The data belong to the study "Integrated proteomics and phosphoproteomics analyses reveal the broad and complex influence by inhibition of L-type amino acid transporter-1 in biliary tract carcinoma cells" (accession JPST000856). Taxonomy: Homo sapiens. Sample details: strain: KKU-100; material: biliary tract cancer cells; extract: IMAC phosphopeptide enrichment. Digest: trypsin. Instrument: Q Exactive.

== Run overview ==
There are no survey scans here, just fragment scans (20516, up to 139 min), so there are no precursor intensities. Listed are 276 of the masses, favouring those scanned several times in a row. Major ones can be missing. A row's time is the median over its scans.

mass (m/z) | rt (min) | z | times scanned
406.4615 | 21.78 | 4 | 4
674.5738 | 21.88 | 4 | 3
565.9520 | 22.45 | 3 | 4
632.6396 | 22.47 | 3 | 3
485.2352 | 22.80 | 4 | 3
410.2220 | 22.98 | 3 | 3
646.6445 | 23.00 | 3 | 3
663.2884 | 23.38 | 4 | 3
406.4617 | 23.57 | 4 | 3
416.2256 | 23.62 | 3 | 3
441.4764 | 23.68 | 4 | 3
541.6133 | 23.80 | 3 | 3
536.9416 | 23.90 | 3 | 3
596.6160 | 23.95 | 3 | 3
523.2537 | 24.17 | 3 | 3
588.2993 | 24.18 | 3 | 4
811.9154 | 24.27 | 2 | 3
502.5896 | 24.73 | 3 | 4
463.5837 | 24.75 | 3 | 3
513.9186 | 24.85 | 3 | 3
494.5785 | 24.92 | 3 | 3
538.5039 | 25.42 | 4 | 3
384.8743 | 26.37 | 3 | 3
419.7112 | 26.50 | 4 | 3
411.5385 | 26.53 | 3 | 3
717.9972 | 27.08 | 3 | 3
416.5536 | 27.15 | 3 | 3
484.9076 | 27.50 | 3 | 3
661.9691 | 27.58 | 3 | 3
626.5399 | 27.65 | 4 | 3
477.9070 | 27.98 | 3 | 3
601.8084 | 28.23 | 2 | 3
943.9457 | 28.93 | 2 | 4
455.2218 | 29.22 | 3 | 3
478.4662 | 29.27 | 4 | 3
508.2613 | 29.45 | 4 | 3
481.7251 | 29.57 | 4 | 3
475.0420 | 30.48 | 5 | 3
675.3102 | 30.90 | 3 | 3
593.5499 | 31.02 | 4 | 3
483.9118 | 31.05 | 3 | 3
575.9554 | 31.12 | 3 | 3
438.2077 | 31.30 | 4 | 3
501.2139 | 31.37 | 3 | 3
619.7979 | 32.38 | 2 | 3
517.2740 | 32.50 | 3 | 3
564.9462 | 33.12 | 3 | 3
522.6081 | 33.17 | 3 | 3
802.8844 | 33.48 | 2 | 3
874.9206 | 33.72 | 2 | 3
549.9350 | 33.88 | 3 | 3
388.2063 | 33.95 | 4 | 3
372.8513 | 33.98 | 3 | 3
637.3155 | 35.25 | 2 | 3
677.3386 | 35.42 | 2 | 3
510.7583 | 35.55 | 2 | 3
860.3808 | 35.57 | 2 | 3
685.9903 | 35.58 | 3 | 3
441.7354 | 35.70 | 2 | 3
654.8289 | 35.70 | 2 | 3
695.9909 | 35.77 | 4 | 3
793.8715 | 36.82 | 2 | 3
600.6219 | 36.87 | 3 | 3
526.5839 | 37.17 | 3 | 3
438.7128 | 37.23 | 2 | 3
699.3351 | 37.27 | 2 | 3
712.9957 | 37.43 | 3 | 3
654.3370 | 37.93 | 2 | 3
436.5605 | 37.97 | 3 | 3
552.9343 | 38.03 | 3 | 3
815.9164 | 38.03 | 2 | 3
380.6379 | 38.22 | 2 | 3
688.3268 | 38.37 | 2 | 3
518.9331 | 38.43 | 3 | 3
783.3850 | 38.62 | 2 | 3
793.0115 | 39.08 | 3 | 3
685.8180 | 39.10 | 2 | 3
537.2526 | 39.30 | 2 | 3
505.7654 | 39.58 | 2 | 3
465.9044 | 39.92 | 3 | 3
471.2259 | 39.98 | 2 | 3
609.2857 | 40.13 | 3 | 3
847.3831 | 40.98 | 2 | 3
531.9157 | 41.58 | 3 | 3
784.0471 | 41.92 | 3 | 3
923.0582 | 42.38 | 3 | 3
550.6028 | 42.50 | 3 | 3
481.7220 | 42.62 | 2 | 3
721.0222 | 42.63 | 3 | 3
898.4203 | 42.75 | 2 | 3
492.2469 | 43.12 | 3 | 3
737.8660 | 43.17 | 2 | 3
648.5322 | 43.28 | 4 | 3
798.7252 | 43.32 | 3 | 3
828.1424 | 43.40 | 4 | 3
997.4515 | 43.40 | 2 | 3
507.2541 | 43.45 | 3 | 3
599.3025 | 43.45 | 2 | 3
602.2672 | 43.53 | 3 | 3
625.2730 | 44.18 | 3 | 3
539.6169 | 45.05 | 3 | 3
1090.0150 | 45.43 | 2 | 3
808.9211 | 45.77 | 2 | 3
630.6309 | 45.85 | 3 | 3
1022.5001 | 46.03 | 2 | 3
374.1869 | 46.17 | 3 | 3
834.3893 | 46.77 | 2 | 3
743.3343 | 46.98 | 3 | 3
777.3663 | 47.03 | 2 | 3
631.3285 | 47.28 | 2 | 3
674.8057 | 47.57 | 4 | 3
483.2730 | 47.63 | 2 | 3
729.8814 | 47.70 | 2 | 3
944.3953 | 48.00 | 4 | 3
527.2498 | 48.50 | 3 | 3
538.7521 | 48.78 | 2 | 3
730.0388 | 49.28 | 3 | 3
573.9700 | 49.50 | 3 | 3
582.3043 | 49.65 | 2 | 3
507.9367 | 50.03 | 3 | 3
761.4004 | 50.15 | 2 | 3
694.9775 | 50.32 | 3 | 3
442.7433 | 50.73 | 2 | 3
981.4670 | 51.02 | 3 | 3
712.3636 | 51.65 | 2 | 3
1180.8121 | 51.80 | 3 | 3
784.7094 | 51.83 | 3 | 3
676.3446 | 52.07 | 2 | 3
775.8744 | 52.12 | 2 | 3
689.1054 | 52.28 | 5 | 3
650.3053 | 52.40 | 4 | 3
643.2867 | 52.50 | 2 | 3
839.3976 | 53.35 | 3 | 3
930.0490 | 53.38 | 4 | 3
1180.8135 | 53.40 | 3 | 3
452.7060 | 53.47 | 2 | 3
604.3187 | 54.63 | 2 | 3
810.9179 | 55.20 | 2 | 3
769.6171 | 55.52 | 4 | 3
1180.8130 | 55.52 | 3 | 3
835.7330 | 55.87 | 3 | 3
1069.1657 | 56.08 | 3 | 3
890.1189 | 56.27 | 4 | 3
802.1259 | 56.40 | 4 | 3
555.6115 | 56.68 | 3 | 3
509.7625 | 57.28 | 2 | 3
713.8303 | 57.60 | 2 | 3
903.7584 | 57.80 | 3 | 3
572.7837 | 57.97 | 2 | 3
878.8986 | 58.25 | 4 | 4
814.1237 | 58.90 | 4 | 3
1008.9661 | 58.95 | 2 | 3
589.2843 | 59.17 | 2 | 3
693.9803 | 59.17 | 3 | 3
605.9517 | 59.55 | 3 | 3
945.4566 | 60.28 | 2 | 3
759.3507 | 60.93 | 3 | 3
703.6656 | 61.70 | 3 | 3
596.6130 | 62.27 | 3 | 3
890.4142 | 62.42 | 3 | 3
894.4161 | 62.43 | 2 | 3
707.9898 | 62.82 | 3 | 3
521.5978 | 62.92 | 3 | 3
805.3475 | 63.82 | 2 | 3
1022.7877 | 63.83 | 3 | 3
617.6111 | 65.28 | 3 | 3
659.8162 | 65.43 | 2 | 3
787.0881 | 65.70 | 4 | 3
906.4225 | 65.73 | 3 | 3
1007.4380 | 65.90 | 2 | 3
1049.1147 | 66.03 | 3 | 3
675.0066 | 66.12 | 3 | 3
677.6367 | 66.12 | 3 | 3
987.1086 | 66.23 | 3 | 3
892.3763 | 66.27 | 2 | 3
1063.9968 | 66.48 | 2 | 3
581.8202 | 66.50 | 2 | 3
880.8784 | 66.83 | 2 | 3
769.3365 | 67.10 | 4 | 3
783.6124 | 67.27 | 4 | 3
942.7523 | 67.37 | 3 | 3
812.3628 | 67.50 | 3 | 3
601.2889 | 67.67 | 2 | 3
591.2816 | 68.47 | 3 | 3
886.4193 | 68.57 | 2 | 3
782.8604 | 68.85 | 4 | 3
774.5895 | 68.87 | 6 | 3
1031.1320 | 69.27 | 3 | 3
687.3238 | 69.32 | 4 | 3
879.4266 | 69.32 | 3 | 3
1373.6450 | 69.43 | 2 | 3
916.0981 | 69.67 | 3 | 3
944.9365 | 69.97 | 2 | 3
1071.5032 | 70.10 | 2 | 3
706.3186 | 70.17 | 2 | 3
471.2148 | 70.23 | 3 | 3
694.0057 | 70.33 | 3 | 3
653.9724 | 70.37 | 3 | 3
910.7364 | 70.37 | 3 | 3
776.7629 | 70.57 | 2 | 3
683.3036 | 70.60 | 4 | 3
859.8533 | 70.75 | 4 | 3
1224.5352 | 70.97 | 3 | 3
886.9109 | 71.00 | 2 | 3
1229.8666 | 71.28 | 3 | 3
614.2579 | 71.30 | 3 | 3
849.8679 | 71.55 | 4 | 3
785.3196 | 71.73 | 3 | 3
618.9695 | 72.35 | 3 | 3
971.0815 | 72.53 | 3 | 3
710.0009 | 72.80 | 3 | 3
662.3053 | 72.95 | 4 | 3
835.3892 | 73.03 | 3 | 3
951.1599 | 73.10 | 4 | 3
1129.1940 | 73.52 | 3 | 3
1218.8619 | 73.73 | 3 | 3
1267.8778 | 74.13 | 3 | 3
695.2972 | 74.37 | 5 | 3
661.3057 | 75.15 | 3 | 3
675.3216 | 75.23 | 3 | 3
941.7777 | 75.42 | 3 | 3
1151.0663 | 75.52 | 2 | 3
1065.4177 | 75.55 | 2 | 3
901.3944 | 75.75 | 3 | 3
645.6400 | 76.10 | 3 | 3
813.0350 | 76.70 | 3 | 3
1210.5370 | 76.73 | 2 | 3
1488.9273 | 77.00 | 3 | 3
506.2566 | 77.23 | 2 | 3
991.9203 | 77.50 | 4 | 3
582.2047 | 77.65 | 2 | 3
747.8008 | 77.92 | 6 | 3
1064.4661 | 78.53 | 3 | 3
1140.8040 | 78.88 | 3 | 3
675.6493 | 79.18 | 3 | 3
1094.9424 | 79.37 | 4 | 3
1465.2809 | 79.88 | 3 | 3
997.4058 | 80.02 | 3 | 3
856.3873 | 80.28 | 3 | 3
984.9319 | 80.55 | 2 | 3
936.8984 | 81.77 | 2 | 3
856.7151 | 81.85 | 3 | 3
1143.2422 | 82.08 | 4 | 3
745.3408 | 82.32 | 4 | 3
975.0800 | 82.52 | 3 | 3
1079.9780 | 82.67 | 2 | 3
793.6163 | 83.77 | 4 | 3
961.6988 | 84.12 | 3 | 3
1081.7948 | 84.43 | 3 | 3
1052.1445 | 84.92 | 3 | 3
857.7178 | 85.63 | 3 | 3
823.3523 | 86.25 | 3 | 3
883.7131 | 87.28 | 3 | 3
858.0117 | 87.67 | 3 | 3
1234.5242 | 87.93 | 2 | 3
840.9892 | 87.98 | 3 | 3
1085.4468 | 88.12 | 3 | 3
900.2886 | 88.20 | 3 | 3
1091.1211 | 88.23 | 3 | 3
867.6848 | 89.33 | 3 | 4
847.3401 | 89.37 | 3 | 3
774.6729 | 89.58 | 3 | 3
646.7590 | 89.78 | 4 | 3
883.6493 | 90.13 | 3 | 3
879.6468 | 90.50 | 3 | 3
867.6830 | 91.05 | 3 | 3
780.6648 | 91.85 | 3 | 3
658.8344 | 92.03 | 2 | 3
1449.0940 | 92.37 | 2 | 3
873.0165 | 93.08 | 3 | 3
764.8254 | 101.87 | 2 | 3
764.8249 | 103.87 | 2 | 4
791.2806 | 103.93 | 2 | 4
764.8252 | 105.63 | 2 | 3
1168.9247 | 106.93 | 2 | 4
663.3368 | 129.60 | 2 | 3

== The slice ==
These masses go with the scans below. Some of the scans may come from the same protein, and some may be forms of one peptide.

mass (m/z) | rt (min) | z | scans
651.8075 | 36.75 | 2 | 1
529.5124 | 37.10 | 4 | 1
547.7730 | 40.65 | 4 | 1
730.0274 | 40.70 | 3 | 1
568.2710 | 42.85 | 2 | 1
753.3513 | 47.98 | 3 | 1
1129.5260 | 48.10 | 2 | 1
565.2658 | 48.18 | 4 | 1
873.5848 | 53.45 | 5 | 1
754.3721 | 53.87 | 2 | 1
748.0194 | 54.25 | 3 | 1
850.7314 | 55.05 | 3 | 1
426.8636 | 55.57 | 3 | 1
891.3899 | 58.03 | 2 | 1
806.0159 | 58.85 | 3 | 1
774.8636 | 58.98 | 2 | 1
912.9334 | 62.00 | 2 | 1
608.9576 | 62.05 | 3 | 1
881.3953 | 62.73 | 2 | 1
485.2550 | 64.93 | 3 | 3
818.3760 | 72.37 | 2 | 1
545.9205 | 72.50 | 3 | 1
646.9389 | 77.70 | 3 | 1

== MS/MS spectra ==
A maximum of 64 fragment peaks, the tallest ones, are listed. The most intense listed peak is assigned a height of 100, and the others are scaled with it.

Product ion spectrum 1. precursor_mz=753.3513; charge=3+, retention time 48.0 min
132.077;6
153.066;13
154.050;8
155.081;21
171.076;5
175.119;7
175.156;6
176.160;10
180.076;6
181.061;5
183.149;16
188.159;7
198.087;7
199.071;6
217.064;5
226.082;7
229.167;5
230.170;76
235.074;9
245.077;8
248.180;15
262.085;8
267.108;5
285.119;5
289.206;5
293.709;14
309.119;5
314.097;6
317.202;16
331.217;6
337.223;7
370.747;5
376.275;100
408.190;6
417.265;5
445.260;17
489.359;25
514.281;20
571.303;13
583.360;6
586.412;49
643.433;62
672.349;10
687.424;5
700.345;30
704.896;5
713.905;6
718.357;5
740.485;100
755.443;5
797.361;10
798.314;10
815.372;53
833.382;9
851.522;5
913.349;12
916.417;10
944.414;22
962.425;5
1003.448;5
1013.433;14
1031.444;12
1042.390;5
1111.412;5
Peak annotations: 376.275 = y1, 489.359 = y2, 586.412 = y3, 293.709 = y3++, 643.433 = y4, 740.485 = y5, 370.747 = y5++, 317.202 = b1, 445.260 = b2, 913.349 = b6, 1042.390 = b7, 851.522 = y6-NH3, 962.425 = y15-H2O++, 514.281 = b3-H3PO4, 571.303 = b4-H3PO4, 700.345 = b5-H3PO4, 815.372 = b6-H3PO4, 944.414 = b7-H3PO4, 1031.444 = b8-H3PO4, 1111.412 = b8-H2O, 289.206 = a1, 417.265 = a2, 155.081 = int PG, 217.064 = int SM[Oxidation]-H2O, 235.074 = int SM[Oxidation], 245.077 = int ED, 262.085 = int M[Oxidation]N, 230.170 = tag ion
What it could be:
1. [TMT6plex]-SQS[Phospho]GEDESM[Oxidation]NQPGPIK[TMT6plex]	99%
Source protein: Peroxisomal ATPase PEX1 (PEX1, O43933)

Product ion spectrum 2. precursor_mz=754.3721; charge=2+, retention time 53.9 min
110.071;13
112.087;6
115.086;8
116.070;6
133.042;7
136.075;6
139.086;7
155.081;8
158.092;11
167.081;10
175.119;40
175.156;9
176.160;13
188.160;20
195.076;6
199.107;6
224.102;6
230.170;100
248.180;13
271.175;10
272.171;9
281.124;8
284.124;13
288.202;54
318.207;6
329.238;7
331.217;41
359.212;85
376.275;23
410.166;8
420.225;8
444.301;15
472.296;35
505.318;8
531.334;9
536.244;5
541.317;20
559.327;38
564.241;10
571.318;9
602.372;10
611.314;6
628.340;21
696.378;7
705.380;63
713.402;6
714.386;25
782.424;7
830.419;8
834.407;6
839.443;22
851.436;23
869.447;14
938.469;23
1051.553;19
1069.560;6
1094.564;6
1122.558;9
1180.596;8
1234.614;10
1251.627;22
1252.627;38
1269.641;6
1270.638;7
Peak annotations: 175.119 = y1, 288.202 = y2, 571.318 = y5, 628.340 = y6, 359.212 = b1, 472.296 = b2, 559.327 = b3, 713.402 = b5, 158.092 = y1-NH3, 271.175 = y2-NH3, 611.314 = y6-NH3, 851.436 = y9-H3PO4, 938.469 = y10-H3PO4, 1051.553 = y11-H3PO4, 541.317 = b3-H2O, 782.424 = b6-H3PO4, 839.443 = b7-H3PO4, 1122.558 = b10-H3PO4, 331.217 = a1, 444.301 = a2, 531.334 = a3, 705.380 = prec-H3PO4++, 155.081 = int PG, 284.124 = int PGE, 112.087 = imm. R-NH3, 230.170 = tag ion
What it could be:
1. [TMT6plex]-EISPGS[Phospho]GPGEIR	95%
Source protein: Band 4.1-like protein 2 (EPB41L2, O43491)

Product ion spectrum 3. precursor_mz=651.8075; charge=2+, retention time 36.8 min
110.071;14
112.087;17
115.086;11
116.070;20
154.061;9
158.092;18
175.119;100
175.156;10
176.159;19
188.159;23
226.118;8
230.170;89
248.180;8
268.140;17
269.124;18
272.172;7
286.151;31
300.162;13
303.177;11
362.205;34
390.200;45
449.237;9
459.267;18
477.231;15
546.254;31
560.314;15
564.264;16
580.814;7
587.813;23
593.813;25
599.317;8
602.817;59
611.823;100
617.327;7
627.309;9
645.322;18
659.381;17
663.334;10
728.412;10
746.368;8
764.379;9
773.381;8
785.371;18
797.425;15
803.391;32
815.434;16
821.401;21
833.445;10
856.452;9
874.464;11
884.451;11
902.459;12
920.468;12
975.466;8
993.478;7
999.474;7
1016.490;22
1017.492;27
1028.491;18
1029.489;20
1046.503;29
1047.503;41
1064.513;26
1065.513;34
Peak annotations: 175.119 = y1, 303.177 = y2, 459.267 = y4, 560.314 = y5, 659.381 = y6, 390.200 = b1, 477.231 = b2, 158.092 = y1-NH3, 286.151 = y2-NH3, 815.434 = y8-H3PO4, 546.254 = b3-H3PO4, 645.322 = b4-H3PO4, 746.368 = b5-H3PO4, 803.391 = b6-H3PO4, 902.459 = b7-H3PO4, 362.205 = a1, 449.237 = a2, 602.817 = prec-H3PO4++, 112.087 = imm. R-NH3, 230.170 = tag ion
What it could be:
1. [TMT6plex]-C[Carbamidomethyl]SS[Phospho]VTGVQR	75%
2. [TMT6plex]-C[Carbamidomethyl]SSVT[Phospho]GVQR	20%
The fragments leave the site open.
Source protein: TBC1 domain family member 4 (TBC1D4, O60343)

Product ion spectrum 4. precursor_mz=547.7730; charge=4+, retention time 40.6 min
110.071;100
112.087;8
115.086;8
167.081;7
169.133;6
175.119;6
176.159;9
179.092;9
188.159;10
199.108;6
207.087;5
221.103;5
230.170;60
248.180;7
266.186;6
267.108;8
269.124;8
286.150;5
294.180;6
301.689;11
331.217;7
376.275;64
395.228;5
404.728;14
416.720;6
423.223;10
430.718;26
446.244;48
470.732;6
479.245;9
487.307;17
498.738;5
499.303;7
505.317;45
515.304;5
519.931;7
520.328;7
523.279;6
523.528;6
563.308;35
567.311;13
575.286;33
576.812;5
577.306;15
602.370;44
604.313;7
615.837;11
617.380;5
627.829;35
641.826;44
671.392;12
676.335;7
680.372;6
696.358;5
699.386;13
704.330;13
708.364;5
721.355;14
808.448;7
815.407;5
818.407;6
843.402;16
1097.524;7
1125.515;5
Peak annotations: 376.275 = y1, 505.317 = y2, 602.370 = y3, 301.689 = y3++, 331.217 = b1, 446.244 = b2, 575.286 = b3, 704.330 = b4, 430.718 = b5++, 479.245 = b6++, 577.306 = b8++, 641.826 = b9++, 487.307 = y2-H2O, 671.392 = y4-H3PO4, 808.448 = y5-H3PO4, 404.728 = y5-H3PO4++, 567.311 = y8-H3PO4++, 615.837 = y9-H3PO4++, 843.402 = b5-NH3, 470.732 = b6-NH3++, 676.335 = a4, 523.279 = prec-H3PO4++++, 267.108 = int EH, 286.150 = int ER, 294.180 = int PPV, 423.223 = int PPVE, 110.071 = imm. H, 112.087 = imm. R-NH3, 230.170 = tag ion, 523.528 = prec-H3PO4++++ 13C
What it could be:
1. [TMT6plex]-TDEERPPVEHS[Phospho]PEK[TMT6plex]	99%
Source protein: Transcription elongation factor A protein-like 1 (TCEAL1, Q15170)

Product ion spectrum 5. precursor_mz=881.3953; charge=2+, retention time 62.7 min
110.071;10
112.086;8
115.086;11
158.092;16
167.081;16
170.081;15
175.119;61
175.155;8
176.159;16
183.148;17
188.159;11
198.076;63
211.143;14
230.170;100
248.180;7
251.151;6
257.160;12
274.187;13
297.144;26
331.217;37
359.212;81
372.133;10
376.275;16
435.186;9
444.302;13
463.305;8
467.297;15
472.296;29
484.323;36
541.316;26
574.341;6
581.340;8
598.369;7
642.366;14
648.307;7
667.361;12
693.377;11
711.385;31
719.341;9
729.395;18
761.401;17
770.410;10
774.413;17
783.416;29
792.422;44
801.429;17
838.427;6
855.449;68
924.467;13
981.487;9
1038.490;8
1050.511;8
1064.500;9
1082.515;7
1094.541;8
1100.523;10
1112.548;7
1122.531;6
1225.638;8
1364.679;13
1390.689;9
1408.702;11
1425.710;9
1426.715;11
Peak annotations: 175.119 = y1, 274.187 = y2, 484.323 = y4, 598.369 = y5, 855.449 = y7, 359.212 = b1, 472.296 = b2, 158.092 = y1-NH3, 257.160 = y2-NH3, 467.297 = y4-NH3, 581.340 = y5-NH3, 838.427 = y7-NH3, 924.467 = y8-H3PO4, 541.316 = b3-H3PO4, 642.366 = b4-H3PO4, 331.217 = a1, 444.302 = a2, 372.133 = int PC[Carbamidomethyl]N, 112.086 = imm. R-NH3, 230.170 = tag ion
What it could be:
1. [TMT6plex]-ELS[Phospho]TS[Phospho]PC[Carbamidomethyl]NPIVR	75%
2. [TMT6plex]-ELST[Phospho]S[Phospho]PC[Carbamidomethyl]NPIVR	20%
The fragments leave the site open.
Source protein: Zinc finger protein 106 (ZNF106, Q9H2Y7)

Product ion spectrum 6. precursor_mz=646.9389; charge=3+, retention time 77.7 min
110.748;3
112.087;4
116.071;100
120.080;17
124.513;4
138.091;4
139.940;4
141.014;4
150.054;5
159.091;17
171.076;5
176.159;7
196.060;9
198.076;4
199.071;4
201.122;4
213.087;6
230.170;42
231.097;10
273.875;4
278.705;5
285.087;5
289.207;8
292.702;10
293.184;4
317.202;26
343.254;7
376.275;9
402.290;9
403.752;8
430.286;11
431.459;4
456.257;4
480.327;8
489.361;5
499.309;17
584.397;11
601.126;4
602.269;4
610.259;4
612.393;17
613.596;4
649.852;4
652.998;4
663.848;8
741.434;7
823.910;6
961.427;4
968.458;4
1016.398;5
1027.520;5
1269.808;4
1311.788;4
Peak annotations: 116.071 = y1, 231.097 = y2, 317.202 = b1, 430.286 = b2, 213.087 = y2-H2O, 499.309 = b3-H3PO4, 612.393 = b4-H3PO4, 741.434 = b5-H3PO4, 289.207 = a1, 402.290 = a2, 112.087 = imm. R-NH3, 159.091 = imm. W, 230.170 = tag ion
What it could be:
1. [TMT6plex]-SLS[Phospho]LES[Phospho]TDRGSWDP	40%
2. [TMT6plex]-SLS[Phospho]LESTDRGS[Phospho]WDP	30%
3. [TMT6plex]-SLS[Phospho]LEST[Phospho]DRGSWDP	25%
The fragments leave the site open.
Source protein: Serine/threonine-protein kinase MRCK alpha (CDC42BPA, Q5VT25)

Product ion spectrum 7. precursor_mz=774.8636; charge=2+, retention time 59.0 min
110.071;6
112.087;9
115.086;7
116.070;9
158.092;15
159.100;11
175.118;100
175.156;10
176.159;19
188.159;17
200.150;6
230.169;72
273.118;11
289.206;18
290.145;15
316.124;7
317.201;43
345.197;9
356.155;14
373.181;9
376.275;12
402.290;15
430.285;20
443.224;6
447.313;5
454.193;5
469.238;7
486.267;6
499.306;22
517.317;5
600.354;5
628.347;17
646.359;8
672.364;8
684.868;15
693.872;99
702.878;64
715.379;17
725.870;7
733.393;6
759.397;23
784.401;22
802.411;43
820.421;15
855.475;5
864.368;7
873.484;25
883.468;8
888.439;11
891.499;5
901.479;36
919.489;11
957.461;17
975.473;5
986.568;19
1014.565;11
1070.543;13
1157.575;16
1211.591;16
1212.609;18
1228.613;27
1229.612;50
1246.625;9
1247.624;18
Peak annotations: 175.118 = y1, 290.145 = y2, 317.201 = b1, 430.285 = b2, 517.317 = b3, 646.359 = b4, 733.393 = b5, 158.092 = y1-NH3, 273.118 = y2-NH3, 373.181 = y3-CH4SO, 486.267 = y4-CH4SO, 499.306 = b3-H2O, 628.347 = b4-H2O, 715.379 = b5-H2O, 802.411 = b6-H3PO4, 901.479 = b7-H3PO4, 1014.565 = b8-H3PO4, 289.206 = a1, 402.290 = a2, 725.870 = prec-H3PO4++, 112.087 = imm. R-NH3, 230.169 = tag ion
What it could be:
1. [TMT6plex]-SLSESS[Phospho]VIM[Oxidation]DR	90%
2. [TMT6plex]-SLSES[Phospho]SVIM[Oxidation]DR	5%
The fragments leave the site open.
Source protein: Zinc finger protein 106 (ZNF106, Q9H2Y7)

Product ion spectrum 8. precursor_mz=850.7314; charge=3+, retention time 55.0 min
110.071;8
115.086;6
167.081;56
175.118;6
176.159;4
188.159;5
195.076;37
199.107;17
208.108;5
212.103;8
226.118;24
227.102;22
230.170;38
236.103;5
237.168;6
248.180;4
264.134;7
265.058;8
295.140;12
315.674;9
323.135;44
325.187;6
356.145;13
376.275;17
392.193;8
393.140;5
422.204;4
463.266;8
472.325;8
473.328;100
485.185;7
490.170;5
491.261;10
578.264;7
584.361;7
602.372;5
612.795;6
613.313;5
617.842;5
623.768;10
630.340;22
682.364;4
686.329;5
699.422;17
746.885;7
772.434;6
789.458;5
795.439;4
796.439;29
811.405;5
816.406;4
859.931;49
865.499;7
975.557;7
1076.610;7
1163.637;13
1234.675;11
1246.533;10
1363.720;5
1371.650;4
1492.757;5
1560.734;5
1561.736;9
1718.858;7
Peak annotations: 376.275 = y1, 473.328 = y2, 237.168 = y2++, 789.458 = y4, 975.557 = y6, 1076.610 = y7, 1163.637 = y8, 1234.675 = y9, 617.842 = y9++, 1363.720 = y10, 682.364 = y10++, 1492.757 = y11, 746.885 = y11++, 811.405 = y12++, 1718.858 = y13, 859.931 = y13++, 772.434 = y4-NH3, 323.135 = b3-H3PO4, 325.187 = int PQV, 356.145 = int PEE, 485.185 = int PEEE, 230.170 = tag ion
What it could be:
1. [Acetyl]-S[Phospho]NPSPQVPEEEASTSVC[Carbamidomethyl]RPK[TMT6plex]	60%
2. [Acetyl]-SNPS[Phospho]PQVPEEEASTSVC[Carbamidomethyl]RPK[TMT6plex]	35%
The fragments leave the site open.
Source protein: NF-kappa-B inhibitor-like protein 1 (NFKBIL1, Q9UBC1)

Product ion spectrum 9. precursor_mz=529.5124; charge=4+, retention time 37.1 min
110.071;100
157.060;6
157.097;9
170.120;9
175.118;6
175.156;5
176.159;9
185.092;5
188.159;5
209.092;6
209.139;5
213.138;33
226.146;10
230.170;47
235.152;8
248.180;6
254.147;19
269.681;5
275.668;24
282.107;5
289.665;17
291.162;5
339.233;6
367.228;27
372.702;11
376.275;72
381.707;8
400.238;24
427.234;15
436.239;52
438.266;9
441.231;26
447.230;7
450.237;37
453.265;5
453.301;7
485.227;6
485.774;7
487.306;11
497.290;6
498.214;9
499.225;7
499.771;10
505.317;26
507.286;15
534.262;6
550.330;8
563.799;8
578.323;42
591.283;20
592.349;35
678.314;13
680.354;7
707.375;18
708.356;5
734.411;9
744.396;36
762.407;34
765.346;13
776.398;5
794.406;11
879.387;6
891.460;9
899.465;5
Peak annotations: 376.275 = y1, 505.317 = y2, 592.349 = y3, 707.375 = y4, 794.406 = y5, 891.460 = y6, 367.228 = b1, 438.266 = b2, 499.225 = b7++, 487.306 = y2-H2O, 776.398 = y5-H2O, 507.286 = b3-H3PO4, 254.147 = b3-H3PO4++, 578.323 = b4-H3PO4, 289.665 = b4-H3PO4++, 762.407 = b6-H3PO4, 381.707 = b6-H3PO4++, 899.465 = b7-H3PO4, 450.237 = b7-H3PO4++, 499.771 = b8-H3PO4++, 563.799 = b9-H3PO4++, 339.233 = a1, 157.097 = int PS-CO, 185.092 = int PS, 110.071 = imm. H, 230.170 = tag ion
What it could be:
1. [TMT6plex]-HAS[Phospho]APSHVQPSDSEK[TMT6plex]	99%
Source protein: TBC1 domain family member 4 (TBC1D4, O60343)

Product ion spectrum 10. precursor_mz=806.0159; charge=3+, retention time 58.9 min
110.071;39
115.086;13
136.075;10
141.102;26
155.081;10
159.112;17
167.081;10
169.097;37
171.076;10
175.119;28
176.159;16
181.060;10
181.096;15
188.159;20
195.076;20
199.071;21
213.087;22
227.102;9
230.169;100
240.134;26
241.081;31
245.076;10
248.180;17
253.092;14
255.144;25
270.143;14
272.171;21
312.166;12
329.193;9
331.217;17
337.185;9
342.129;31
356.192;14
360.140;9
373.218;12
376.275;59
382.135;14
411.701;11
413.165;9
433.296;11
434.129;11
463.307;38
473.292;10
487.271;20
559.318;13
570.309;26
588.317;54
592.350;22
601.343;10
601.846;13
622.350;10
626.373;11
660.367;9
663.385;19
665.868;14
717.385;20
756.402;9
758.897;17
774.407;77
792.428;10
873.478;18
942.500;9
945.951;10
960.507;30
Peak annotations: 175.119 = y1, 272.171 = y2, 373.218 = y3, 559.318 = y5, 660.367 = y6, 717.385 = y7, 774.407 = y8, 873.478 = y9, 960.507 = y10, 331.217 = b1, 255.144 = y2-NH3, 356.192 = y3-NH3, 756.402 = y8-H2O, 942.500 = y10-H2O, 487.271 = b3-H3PO4, 588.317 = b4-H3PO4, 230.169 = tag ion
What it could be:
1. [TMT6plex]-TSS[Phospho]TC[Carbamidomethyl]S[Phospho]NESLSVGGTSVTPR	30%
2. [TMT6plex]-TS[Phospho]STC[Carbamidomethyl]S[Phospho]NESLSVGGTSVTPR	20%
3. [TMT6plex]-TSS[Phospho]TC[Carbamidomethyl]SNES[Phospho]LSVGGTSVTPR	15%
4. [TMT6plex]-TS[Phospho]STC[Carbamidomethyl]SNES[Phospho]LSVGGTSVTPR	10%
The fragments leave the site open.
Source protein: TBC1 domain family member 4 (TBC1D4, O60343), if the peptide is right

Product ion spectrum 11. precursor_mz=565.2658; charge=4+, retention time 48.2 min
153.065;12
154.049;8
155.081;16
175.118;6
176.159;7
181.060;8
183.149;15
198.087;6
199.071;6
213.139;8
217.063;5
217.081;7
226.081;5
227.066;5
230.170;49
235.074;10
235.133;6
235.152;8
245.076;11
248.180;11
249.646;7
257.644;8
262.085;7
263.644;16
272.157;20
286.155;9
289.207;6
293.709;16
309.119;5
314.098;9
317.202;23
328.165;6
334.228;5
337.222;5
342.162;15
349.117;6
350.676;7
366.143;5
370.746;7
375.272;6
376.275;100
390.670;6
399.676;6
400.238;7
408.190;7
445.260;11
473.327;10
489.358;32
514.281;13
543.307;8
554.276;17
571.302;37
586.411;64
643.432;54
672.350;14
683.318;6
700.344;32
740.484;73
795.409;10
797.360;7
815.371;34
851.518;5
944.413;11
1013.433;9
The same neutral mass as scan 1, at another charge and at about the same time. Recurring here: that scan's b2, y1, y2, y3, y3++, y4, y5 and y5++.
Peak annotations: 376.275 = y1, 489.358 = y2, 586.411 = y3, 293.709 = y3++, 643.432 = y4, 740.484 = y5, 370.746 = y5++, 317.202 = b1, 445.260 = b2, 851.518 = y6-NH3, 514.281 = b3-H3PO4, 571.302 = b4-H3PO4, 700.344 = b5-H3PO4, 815.371 = b6-H3PO4, 944.413 = b7-H3PO4, 289.207 = a1, 155.081 = int PG, 199.071 = int ES-H2O, 217.063 = int SM[Oxidation]-H2O, 217.081 = int ES, 227.066 = int ED-H2O, 235.074 = int SM[Oxidation], 245.076 = int ED, 262.085 = int M[Oxidation]N, 349.117 = int SM[Oxidation]N, 230.170 = tag ion
What it could be:
1. [TMT6plex]-SQS[Phospho]GEDESM[Oxidation]NQPGPIK[TMT6plex]	99%
Source protein: Peroxisomal ATPase PEX1 (PEX1, O43933)

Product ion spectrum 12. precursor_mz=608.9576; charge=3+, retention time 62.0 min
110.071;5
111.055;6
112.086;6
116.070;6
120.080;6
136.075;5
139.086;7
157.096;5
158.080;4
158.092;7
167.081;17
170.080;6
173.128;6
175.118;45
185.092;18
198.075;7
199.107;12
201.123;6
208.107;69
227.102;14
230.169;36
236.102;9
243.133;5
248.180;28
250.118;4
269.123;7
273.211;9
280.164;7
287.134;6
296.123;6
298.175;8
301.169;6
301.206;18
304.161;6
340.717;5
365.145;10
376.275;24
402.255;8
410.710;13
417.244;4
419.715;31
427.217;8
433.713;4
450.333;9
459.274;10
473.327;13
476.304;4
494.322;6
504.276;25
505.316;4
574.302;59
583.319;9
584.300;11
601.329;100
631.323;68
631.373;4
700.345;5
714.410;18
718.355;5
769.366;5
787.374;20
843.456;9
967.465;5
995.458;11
Peak annotations: 175.118 = y1, 304.161 = y2, 417.244 = y3, 504.276 = y4, 601.329 = y5, 301.169 = y5++, 714.410 = y6, 843.456 = y7, 301.206 = b1, 402.255 = b2, 459.274 = b3, 574.302 = b4, 631.323 = b5, 718.355 = b6, 158.092 = y1-NH3, 287.134 = y2-NH3, 583.319 = y5-H2O, 584.300 = y5-NH3, 700.345 = b6-H2O, 787.374 = b7-H3PO4, 273.211 = a1, 157.096 = int PS-CO, 167.081 = int PS-H2O, 173.128 = int SL-CO, 185.092 = int PS, 199.107 = int PE-CO, 201.123 = int SL, 227.102 = int PE, 243.133 = int EL, 280.164 = int LPS-H2O, 298.175 = int LPS, 427.217 = int ELPS, 112.086 = imm. R-NH3, 230.169 = tag ion
What it could be:
1. [TMT6plex]-ATGDGSS[Phospho]PELPSLER	98%
Source protein: Zinc finger protein 106 (ZNF106, Q9H2Y7)

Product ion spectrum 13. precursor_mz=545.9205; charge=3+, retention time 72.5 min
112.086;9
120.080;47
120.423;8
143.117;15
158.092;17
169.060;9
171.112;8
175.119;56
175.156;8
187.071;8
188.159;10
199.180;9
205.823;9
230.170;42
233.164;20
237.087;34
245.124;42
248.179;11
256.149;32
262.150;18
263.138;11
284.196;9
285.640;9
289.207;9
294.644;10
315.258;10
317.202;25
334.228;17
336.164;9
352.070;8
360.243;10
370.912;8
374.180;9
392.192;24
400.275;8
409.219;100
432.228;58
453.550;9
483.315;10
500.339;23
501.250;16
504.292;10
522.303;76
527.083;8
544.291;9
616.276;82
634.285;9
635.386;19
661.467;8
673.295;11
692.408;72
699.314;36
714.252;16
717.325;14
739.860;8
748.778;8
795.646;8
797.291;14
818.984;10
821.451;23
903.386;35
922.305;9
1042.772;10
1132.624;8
Peak annotations: 175.119 = y1, 262.150 = y2, 409.219 = y3, 522.303 = y4, 635.386 = y5, 692.408 = y6, 821.451 = y7, 317.202 = b1, 432.228 = b2, 714.252 = b4, 158.092 = y1-NH3, 245.124 = y2-NH3, 392.192 = y3-NH3, 504.292 = y4-H2O, 501.250 = b3-H3PO4, 616.276 = b4-H3PO4, 717.325 = b5-H3PO4, 797.291 = b5-H2O, 903.386 = b7-H3PO4, 289.207 = a1, 143.117 = int GL-CO, 169.060 = int EG-H2O, 171.112 = int GL, 187.071 = int EG, 284.196 = int GLL, 112.086 = imm. R-NH3, 120.080 = imm. F, 230.170 = tag ion
What it could be:
1. [TMT6plex]-SDS[Phospho]DTEGLLFSR	98%
Source protein: Band 4.1-like protein 1 (EPB41L1, Q9H4G0)

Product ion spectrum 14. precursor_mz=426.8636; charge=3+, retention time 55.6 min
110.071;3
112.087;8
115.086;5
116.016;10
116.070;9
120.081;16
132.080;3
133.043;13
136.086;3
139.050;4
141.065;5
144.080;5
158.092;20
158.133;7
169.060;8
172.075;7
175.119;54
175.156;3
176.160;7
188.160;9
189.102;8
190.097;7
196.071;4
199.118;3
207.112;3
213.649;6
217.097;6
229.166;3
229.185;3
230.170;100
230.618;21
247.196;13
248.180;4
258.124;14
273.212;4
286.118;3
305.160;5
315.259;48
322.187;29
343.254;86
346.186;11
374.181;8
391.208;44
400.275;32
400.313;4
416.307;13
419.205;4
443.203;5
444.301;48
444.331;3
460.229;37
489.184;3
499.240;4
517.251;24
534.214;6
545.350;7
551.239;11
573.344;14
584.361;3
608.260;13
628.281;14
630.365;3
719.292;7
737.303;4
Peak annotations: 175.119 = y1, 322.187 = y2, 489.184 = y3, 343.254 = b1, 444.301 = b2, 573.344 = b3, 630.365 = b4, 158.092 = y1-NH3, 305.160 = y2-NH3, 391.208 = y3-H3PO4, 551.239 = y4-H3PO4, 608.260 = y5-H3PO4, 737.303 = y6-H3PO4, 315.259 = a1, 416.307 = a2, 545.350 = a3, 112.087 = imm. R-NH3, 120.081 = imm. F, 133.043 = imm. C(cam), 230.170 = tag ion
What it could be:
1. [TMT6plex]-LTEGC[Carbamidomethyl]S[Phospho]FR	99%
Source protein: Small ribosomal subunit protein eS27 (RPS27, P42677) (or a close relative)

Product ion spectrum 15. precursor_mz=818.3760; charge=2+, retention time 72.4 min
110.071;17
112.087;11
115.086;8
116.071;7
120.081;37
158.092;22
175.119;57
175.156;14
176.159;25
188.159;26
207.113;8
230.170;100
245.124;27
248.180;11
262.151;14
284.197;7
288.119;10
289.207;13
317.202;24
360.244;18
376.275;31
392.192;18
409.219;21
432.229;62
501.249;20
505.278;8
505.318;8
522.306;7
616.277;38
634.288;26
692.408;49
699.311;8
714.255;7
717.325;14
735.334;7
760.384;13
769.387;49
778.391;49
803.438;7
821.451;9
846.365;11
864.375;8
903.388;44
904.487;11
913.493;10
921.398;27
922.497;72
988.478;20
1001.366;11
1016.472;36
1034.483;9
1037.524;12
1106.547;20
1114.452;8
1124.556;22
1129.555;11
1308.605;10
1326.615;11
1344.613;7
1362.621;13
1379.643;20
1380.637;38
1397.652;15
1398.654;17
Same neutral mass as scan 13, at another charge and at about the same time. The peaks in common include that scan's b2, b4, y1, y2, y3, y4, y6 and y7.
Peak annotations: 175.119 = y1, 262.151 = y2, 409.219 = y3, 522.306 = y4, 692.408 = y6, 821.451 = y7, 922.497 = y8, 1037.524 = y9, 317.202 = b1, 432.229 = b2, 714.255 = b4, 1001.366 = b7, 1114.452 = b8, 158.092 = y1-NH3, 245.124 = y2-NH3, 392.192 = y3-NH3, 505.278 = y4-NH3, 803.438 = y7-H2O, 904.487 = y8-H2O, 1106.547 = y10-H3PO4, 501.249 = b3-H3PO4, 616.277 = b4-H3PO4, 717.325 = b5-H3PO4, 846.365 = b6-H3PO4, 903.388 = b7-H3PO4, 1016.472 = b8-H3PO4, 1129.555 = b9-H3PO4, 289.207 = a1, 769.387 = prec-H3PO4++, 284.197 = int GLL, 288.119 = int TEG, 112.087 = imm. R-NH3, 120.081 = imm. F, 230.170 = tag ion
What it could be:
1. [TMT6plex]-SDS[Phospho]DTEGLLFSR	99%
Source protein: Band 4.1-like protein 1 (EPB41L1, Q9H4G0)

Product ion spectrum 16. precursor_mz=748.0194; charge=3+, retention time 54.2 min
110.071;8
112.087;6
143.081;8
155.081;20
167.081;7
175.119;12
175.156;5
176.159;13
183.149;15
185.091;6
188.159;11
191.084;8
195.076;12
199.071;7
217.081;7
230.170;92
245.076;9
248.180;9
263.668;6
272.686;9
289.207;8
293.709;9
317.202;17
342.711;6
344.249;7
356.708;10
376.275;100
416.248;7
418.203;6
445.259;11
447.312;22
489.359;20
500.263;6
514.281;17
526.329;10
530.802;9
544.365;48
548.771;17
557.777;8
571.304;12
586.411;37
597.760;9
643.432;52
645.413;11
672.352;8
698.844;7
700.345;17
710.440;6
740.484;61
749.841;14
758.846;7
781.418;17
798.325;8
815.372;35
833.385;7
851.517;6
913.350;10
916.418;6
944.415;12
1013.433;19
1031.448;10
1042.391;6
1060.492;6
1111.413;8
Against scan 1, this peptide measures about 16.00 Da lighter. Shared peaks include that scan's b6, b7, y1, y2, y3, y3++, y4 and y5.
Peak annotations: 376.275 = y1, 489.359 = y2, 586.411 = y3, 293.709 = y3++, 643.432 = y4, 740.484 = y5, 317.202 = b1, 445.259 = b2, 798.325 = b5, 913.350 = b6, 1042.391 = b7, 851.517 = y6-NH3, 514.281 = b3-H3PO4, 571.304 = b4-H3PO4, 700.345 = b5-H3PO4, 815.372 = b6-H3PO4, 944.415 = b7-H3PO4, 1031.448 = b8-H3PO4, 1111.413 = b8-H2O, 289.207 = a1, 155.081 = int PG, 199.071 = int ES-H2O, 217.081 = int ES, 245.076 = int ED, 230.170 = tag ion
What it could be:
1. [TMT6plex]-SQS[Phospho]GEDESMNQPGPIK[TMT6plex]	99%
Source protein: Peroxisomal ATPase PEX1 (PEX1, O43933)

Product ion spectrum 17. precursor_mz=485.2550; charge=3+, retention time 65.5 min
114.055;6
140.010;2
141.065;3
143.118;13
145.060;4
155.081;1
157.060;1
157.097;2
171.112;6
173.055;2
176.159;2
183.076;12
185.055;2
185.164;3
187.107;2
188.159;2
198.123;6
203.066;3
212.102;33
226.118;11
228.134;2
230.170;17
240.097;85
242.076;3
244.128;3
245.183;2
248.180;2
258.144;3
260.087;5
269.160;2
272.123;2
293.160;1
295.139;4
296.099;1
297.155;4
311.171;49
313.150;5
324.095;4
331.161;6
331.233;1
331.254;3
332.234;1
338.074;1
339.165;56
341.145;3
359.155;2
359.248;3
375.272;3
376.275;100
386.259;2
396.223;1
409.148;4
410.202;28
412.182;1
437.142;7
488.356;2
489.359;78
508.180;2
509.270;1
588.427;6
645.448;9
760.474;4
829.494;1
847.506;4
Peak annotations: 376.275 = y1, 489.359 = y2, 245.183 = y2++, 588.427 = y3, 645.448 = y4, 760.474 = y5, 847.506 = y6, 114.055 = b1, 338.074 = b3, 437.142 = b4, 508.180 = b5, 359.248 = y1-NH3, 829.494 = y6-H2O, 183.076 = b2-H3PO4, 240.097 = b3-H3PO4, 339.165 = b4-H3PO4, 410.202 = b5-H3PO4, 509.270 = b6-H3PO4, 409.148 = a4, 143.118 = int VA-CO, 145.060 = int DG-CO, 157.097 = int GV, 171.112 = int VA, 173.055 = int DG, 185.055 = int SD-H2O, 187.107 = int VS, 203.066 = int SD, 228.134 = int GVA, 242.076 = int SDG-H2O, 258.144 = int AVS, 260.087 = int SDG, 272.123 = int DGV, 324.095 = int S[Phospho]GV, 359.155 = int VSDG, 230.170 = tag ion
What it could be:
1. [Acetyl]-AS[Phospho]GVAVSDGVIK[TMT6plex]	99%
Source protein: Cofilin-1 (CFL1, P23528)

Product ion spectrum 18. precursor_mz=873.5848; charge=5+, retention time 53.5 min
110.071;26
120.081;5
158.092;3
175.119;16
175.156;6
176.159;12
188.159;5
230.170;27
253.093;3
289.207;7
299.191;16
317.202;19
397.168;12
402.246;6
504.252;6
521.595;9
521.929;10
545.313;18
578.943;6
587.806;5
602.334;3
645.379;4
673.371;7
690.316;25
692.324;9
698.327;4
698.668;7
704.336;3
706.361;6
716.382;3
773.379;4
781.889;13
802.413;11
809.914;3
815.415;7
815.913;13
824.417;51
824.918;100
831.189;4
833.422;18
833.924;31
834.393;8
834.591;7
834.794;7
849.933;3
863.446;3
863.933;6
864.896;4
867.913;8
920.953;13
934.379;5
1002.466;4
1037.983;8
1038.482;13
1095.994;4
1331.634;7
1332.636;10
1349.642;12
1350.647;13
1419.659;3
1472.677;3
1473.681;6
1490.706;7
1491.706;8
Peak annotations: 175.119 = y1, 504.252 = y5, 690.316 = y7, 934.379 = y9, 781.889 = y12++, 521.595 = y12+++, 867.913 = y14++, 578.943 = y14+++, 1002.466 = y17++, 1037.983 = y18++, 692.324 = y18+++, 317.202 = b1, 545.313 = b3, 602.334 = b4, 673.371 = b5, 802.413 = b6, 158.092 = y1-NH3, 773.379 = y12-NH3++, 587.806 = b9-H3PO4++, 1095.994 = b18-H3PO4++, 289.207 = a1, 645.379 = a5, 110.071 = imm. H, 120.081 = imm. F, 230.170 = tag ion, 521.929 = y12+++ 13C, 1038.482 = y18++ 13C
What it could be:
1. [TMT6plex]-SLDGAEFS[Phospho]RPASVS[Phospho]ENHDAGPDGDK[TMT6plex]RDEDGESGGQR as its M+1 isotope	40%
2. [TMT6plex]-SLDGAEFS[Phospho]RPAS[Phospho]VSENHDAGPDGDK[TMT6plex]RDEDGESGGQR as its M+1 isotope	40%
The fragments leave the site open.
Source protein: Band 4.1-like protein 1 (EPB41L1, Q9H4G0)

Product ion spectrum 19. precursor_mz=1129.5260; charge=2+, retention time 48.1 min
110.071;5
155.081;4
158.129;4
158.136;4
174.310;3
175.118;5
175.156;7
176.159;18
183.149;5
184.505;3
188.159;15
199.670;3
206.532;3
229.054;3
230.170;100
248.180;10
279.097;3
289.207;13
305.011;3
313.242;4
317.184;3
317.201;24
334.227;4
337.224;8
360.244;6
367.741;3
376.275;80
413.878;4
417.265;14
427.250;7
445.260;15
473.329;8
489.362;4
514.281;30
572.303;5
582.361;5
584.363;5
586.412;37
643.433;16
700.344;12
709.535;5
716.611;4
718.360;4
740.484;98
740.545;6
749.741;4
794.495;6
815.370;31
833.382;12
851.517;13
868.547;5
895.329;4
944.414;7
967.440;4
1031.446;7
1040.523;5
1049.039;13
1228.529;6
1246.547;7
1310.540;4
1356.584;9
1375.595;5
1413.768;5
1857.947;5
The same neutral mass as scan 11, at another charge and at about the same time. A modification may sit on another residue here, which would move the fragments between the two sites. Recurring here: scan 11's b1, b2, y1, y2, y3, y4 and y5.
Peak annotations: 376.275 = y1, 489.362 = y2, 586.412 = y3, 643.433 = y4, 740.484 = y5, 868.547 = y6, 317.201 = b1, 445.260 = b2, 718.360 = b5, 833.382 = b6, 851.517 = y6-NH3, 427.250 = b2-H2O, 514.281 = b3-H2O, 700.344 = b5-H2O, 815.370 = b6-H2O, 944.414 = b7-H2O, 1031.446 = b8-H3PO4, 289.207 = a1, 417.265 = a2, 155.081 = int PG, 230.170 = tag ion
What it could be:
1. [TMT6plex]-SQSGEDES[Phospho]M[Oxidation]NQPGPIK[TMT6plex]	80%
2. [TMT6plex]-SQS[Phospho]GEDESM[Oxidation]NQPGPIK[TMT6plex]	20%
The fragments leave the site open.
Source protein: Peroxisomal ATPase PEX1 (PEX1, O43933)

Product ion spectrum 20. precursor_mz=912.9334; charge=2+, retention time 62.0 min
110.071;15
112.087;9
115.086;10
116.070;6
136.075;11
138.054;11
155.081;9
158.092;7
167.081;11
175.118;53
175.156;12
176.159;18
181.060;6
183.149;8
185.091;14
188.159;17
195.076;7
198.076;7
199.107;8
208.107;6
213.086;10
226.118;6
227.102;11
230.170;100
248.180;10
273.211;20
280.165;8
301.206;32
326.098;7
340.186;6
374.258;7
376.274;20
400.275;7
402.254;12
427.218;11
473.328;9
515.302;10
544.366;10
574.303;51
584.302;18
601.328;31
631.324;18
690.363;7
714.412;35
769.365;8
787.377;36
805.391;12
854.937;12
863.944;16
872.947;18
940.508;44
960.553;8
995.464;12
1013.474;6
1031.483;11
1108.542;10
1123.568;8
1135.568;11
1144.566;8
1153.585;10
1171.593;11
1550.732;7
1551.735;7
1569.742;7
Same neutral mass as scan 12, in a different charge state and at about the same time. The peaks in common include scan 12's b1, b2, b4, b5, y1, y5 and y6.
Peak annotations: 175.118 = y1, 601.328 = y5, 714.412 = y6, 940.508 = y8, 301.206 = b1, 402.254 = b2, 574.303 = b4, 631.324 = b5, 158.092 = y1-NH3, 584.302 = y5-NH3, 1153.585 = y11-H3PO4, 787.377 = b7-H3PO4, 1013.474 = b9-H3PO4, 273.211 = a1, 374.258 = a2, 863.944 = prec-H3PO4++, 167.081 = int PS-H2O, 185.091 = int PS, 199.107 = int PE-CO, 227.102 = int PE, 340.186 = int PEL, 427.218 = int ELPS, 112.087 = imm. R-NH3, 230.170 = tag ion
What it could be:
1. [TMT6plex]-ATGDGSS[Phospho]PELPSLER	85%
2. [TMT6plex]-ATGDGS[Phospho]SPELPSLER	10%
The fragments leave the site open.
Source protein: Zinc finger protein 106 (ZNF106, Q9H2Y7)

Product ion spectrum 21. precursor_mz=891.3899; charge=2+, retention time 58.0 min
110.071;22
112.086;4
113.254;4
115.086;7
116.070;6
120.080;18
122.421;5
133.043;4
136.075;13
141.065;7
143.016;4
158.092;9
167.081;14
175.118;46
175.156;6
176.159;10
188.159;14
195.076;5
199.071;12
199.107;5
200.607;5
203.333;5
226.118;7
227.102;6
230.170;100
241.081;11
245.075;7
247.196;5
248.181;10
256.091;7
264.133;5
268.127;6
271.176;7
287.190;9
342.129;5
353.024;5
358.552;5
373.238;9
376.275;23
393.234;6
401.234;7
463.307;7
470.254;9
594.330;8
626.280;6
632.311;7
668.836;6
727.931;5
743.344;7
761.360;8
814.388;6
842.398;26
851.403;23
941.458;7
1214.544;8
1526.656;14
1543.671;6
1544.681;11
Peak annotations: 175.118 = y1, 941.458 = y8, 1214.544 = y11, 287.190 = b1, 401.234 = b2, 158.092 = y1-NH3, 271.176 = y2-NH3, 470.254 = b3-H3PO4, 743.344 = b6-H3PO4, 814.388 = b7-H3PO4, 373.238 = a2, 842.398 = prec-H3PO4++, 112.086 = imm. R-NH3, 120.080 = imm. F, 133.043 = imm. C(cam), 230.170 = tag ion
What it could be:
1. [TMT6plex]-GNS[Phospho]GSEAC[Carbamidomethyl]TSSFLR	85%
Source protein: Zinc finger protein 106 (ZNF106, Q9H2Y7)

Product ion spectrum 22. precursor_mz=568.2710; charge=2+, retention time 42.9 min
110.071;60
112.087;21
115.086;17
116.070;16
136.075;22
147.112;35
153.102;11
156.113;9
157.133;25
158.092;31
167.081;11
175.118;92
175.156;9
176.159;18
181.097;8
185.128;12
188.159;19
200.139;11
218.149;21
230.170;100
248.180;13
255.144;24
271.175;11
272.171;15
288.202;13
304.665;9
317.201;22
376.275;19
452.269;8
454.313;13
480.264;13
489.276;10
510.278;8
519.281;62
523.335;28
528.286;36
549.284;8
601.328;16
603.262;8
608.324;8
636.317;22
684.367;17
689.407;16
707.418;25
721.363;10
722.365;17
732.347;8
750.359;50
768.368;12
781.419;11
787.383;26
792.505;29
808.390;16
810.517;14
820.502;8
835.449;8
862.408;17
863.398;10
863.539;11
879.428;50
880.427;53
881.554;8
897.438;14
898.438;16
Peak annotations: 175.118 = y1, 288.202 = y2, 489.276 = y4, 317.201 = b1, 480.264 = b2, 158.092 = y1-NH3, 271.175 = y2-NH3, 721.363 = y6-H3PO4, 549.284 = b3-H3PO4, 636.317 = b4-H3PO4, 750.359 = b5-H3PO4, 452.269 = a2, 519.281 = prec-H3PO4++, 112.087 = imm. R-NH3, 136.075 = imm. Y, 230.170 = tag ion
What it could be:
1. [TMT6plex]-SYS[Phospho]SNLR	90%
2. [TMT6plex]-SYSS[Phospho]NLR	5%
The fragments leave the site open.
Source protein: Protein mono-ADP-ribosyltransferase PARP8 (PARP8, Q8N3A8)

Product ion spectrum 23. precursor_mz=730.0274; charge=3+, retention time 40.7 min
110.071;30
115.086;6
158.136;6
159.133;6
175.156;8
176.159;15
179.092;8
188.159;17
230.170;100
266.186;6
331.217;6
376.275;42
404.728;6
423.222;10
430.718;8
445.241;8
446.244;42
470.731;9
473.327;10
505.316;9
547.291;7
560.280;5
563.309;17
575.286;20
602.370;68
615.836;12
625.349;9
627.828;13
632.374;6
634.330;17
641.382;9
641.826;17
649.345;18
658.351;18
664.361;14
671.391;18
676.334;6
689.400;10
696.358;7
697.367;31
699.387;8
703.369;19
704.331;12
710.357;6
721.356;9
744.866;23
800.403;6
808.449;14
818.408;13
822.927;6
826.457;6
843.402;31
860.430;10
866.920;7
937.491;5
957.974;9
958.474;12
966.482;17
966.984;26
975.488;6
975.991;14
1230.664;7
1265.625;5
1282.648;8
Same neutral mass as scan 4, in a different charge state and at about the same time. Recurring here: that scan's b2, b3, b4, b5++, b9++, y1, y2 and y3.
Peak annotations: 376.275 = y1, 505.316 = y2, 602.370 = y3, 331.217 = b1, 446.244 = b2, 575.286 = b3, 704.331 = b4, 860.430 = b5, 430.718 = b5++, 1282.648 = b9, 641.826 = b9++, 710.357 = b10++, 671.391 = y4-H3PO4, 808.449 = y5-H3PO4, 404.728 = y5-H3PO4++, 937.491 = y6-H3PO4, 1230.664 = y9-H3PO4, 615.836 = y9-H3PO4++, 822.927 = y12-H3PO4++, 843.402 = b5-NH3, 470.731 = b6-NH3++, 1265.625 = b9-NH3, 744.866 = b11-H3PO4++, 547.291 = a3, 676.334 = a4, 697.367 = prec-H3PO4+++, 423.222 = int PPVE, 560.280 = int PPVEH, 110.071 = imm. H, 230.170 = tag ion
What it could be:
1. [TMT6plex]-TDEERPPVEHS[Phospho]PEK[TMT6plex]	99%
Source protein: Transcription elongation factor A protein-like 1 (TCEAL1, Q15170)

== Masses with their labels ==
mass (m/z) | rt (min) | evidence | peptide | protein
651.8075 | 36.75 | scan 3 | [TMT6plex]-C[Carbamidomethyl]SS[Phospho]VTGVQR (site uncertain) | TBC1D4
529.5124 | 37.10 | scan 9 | [TMT6plex]-HAS[Phospho]APSHVQPSDSEK[TMT6plex] | TBC1D4
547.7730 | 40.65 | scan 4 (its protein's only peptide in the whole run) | [TMT6plex]-TDEERPPVEHS[Phospho]PEK[TMT6plex] | TCEAL1 (rests on one peptide)
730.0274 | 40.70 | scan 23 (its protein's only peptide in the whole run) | [TMT6plex]-TDEERPPVEHS[Phospho]PEK[TMT6plex] | TCEAL1 (rests on one peptide)
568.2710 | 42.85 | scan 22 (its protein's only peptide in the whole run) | [TMT6plex]-SYS[Phospho]SNLR (site uncertain) | PARP8 (rests on one peptide)
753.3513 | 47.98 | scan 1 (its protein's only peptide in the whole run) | [TMT6plex]-SQS[Phospho]GEDESM[Oxidation]NQPGPIK[TMT6plex] | PEX1 (rests on one peptide)
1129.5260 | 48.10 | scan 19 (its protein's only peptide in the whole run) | [TMT6plex]-SQSGEDES[Phospho]M[Oxidation]NQPGPIK[TMT6plex] (site uncertain) | PEX1 (rests on one peptide)
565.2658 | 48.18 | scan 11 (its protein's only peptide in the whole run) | [TMT6plex]-SQS[Phospho]GEDESM[Oxidation]NQPGPIK[TMT6plex] | PEX1 (rests on one peptide)
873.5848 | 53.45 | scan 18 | [TMT6plex]-SLDGAEFS[Phospho]RPASVS[Phospho]ENHDAGPDGDK[TMT6plex]RDEDGESGGQR as its M+1 isotope (site uncertain) | EPB41L1
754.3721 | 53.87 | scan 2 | [TMT6plex]-EISPGS[Phospho]GPGEIR | EPB41L2
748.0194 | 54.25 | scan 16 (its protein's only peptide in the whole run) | [TMT6plex]-SQS[Phospho]GEDESMNQPGPIK[TMT6plex] | PEX1 (rests on one peptide)
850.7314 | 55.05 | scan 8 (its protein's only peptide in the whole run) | [Acetyl]-S[Phospho]NPSPQVPEEEASTSVC[Carbamidomethyl]RPK[TMT6plex] (site uncertain) | NFKBIL1 (rests on one peptide)
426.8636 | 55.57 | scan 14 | [TMT6plex]-LTEGC[Carbamidomethyl]S[Phospho]FR | RPS27 (or a close relative)
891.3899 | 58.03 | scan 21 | [TMT6plex]-GNS[Phospho]GSEAC[Carbamidomethyl]TSSFLR | ZNF106
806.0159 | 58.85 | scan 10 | [TMT6plex]-TSS[Phospho]TC[Carbamidomethyl]S[Phospho]NESLSVGGTSVTPR (only a guess) | TBC1D4, if the peptide is right
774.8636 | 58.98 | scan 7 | [TMT6plex]-SLSESS[Phospho]VIM[Oxidation]DR (site uncertain) | ZNF106
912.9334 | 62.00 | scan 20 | [TMT6plex]-ATGDGSS[Phospho]PELPSLER (site uncertain) | ZNF106
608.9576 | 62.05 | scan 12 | [TMT6plex]-ATGDGSS[Phospho]PELPSLER | ZNF106
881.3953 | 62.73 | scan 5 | [TMT6plex]-ELS[Phospho]TS[Phospho]PC[Carbamidomethyl]NPIVR (site uncertain) | ZNF106
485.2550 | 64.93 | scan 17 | [Acetyl]-AS[Phospho]GVAVSDGVIK[TMT6plex] | CFL1
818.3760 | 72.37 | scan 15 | [TMT6plex]-SDS[Phospho]DTEGLLFSR | EPB41L1
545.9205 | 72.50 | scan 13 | [TMT6plex]-SDS[Phospho]DTEGLLFSR | EPB41L1
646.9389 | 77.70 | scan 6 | [TMT6plex]-SLS[Phospho]LES[Phospho]TDRGSWDP (site uncertain) | CDC42BPA

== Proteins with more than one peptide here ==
- Scans 3 and 9: 2 peptides of TBC1 domain family member 4 (TBC1D4, O60343). These scans cover residues 316-324 and 339-353 of its 1298 residues. Scan 10 may belong here too.
- Scans 5, 7, 12, 20 and 21: 4 peptides of Zinc finger protein 106 (ZNF106, Q9H2Y7). These scans cover residues 637-648, 859-869, 1020-1034 and 1300-1313 of its 1883 residues.
- Scans 13, 15 and 18: 2 peptides of Band 4.1-like protein 1 (EPB41L1, Q9H4G0). These scans cover residues 430-465 and 648-659 of its 881 residues.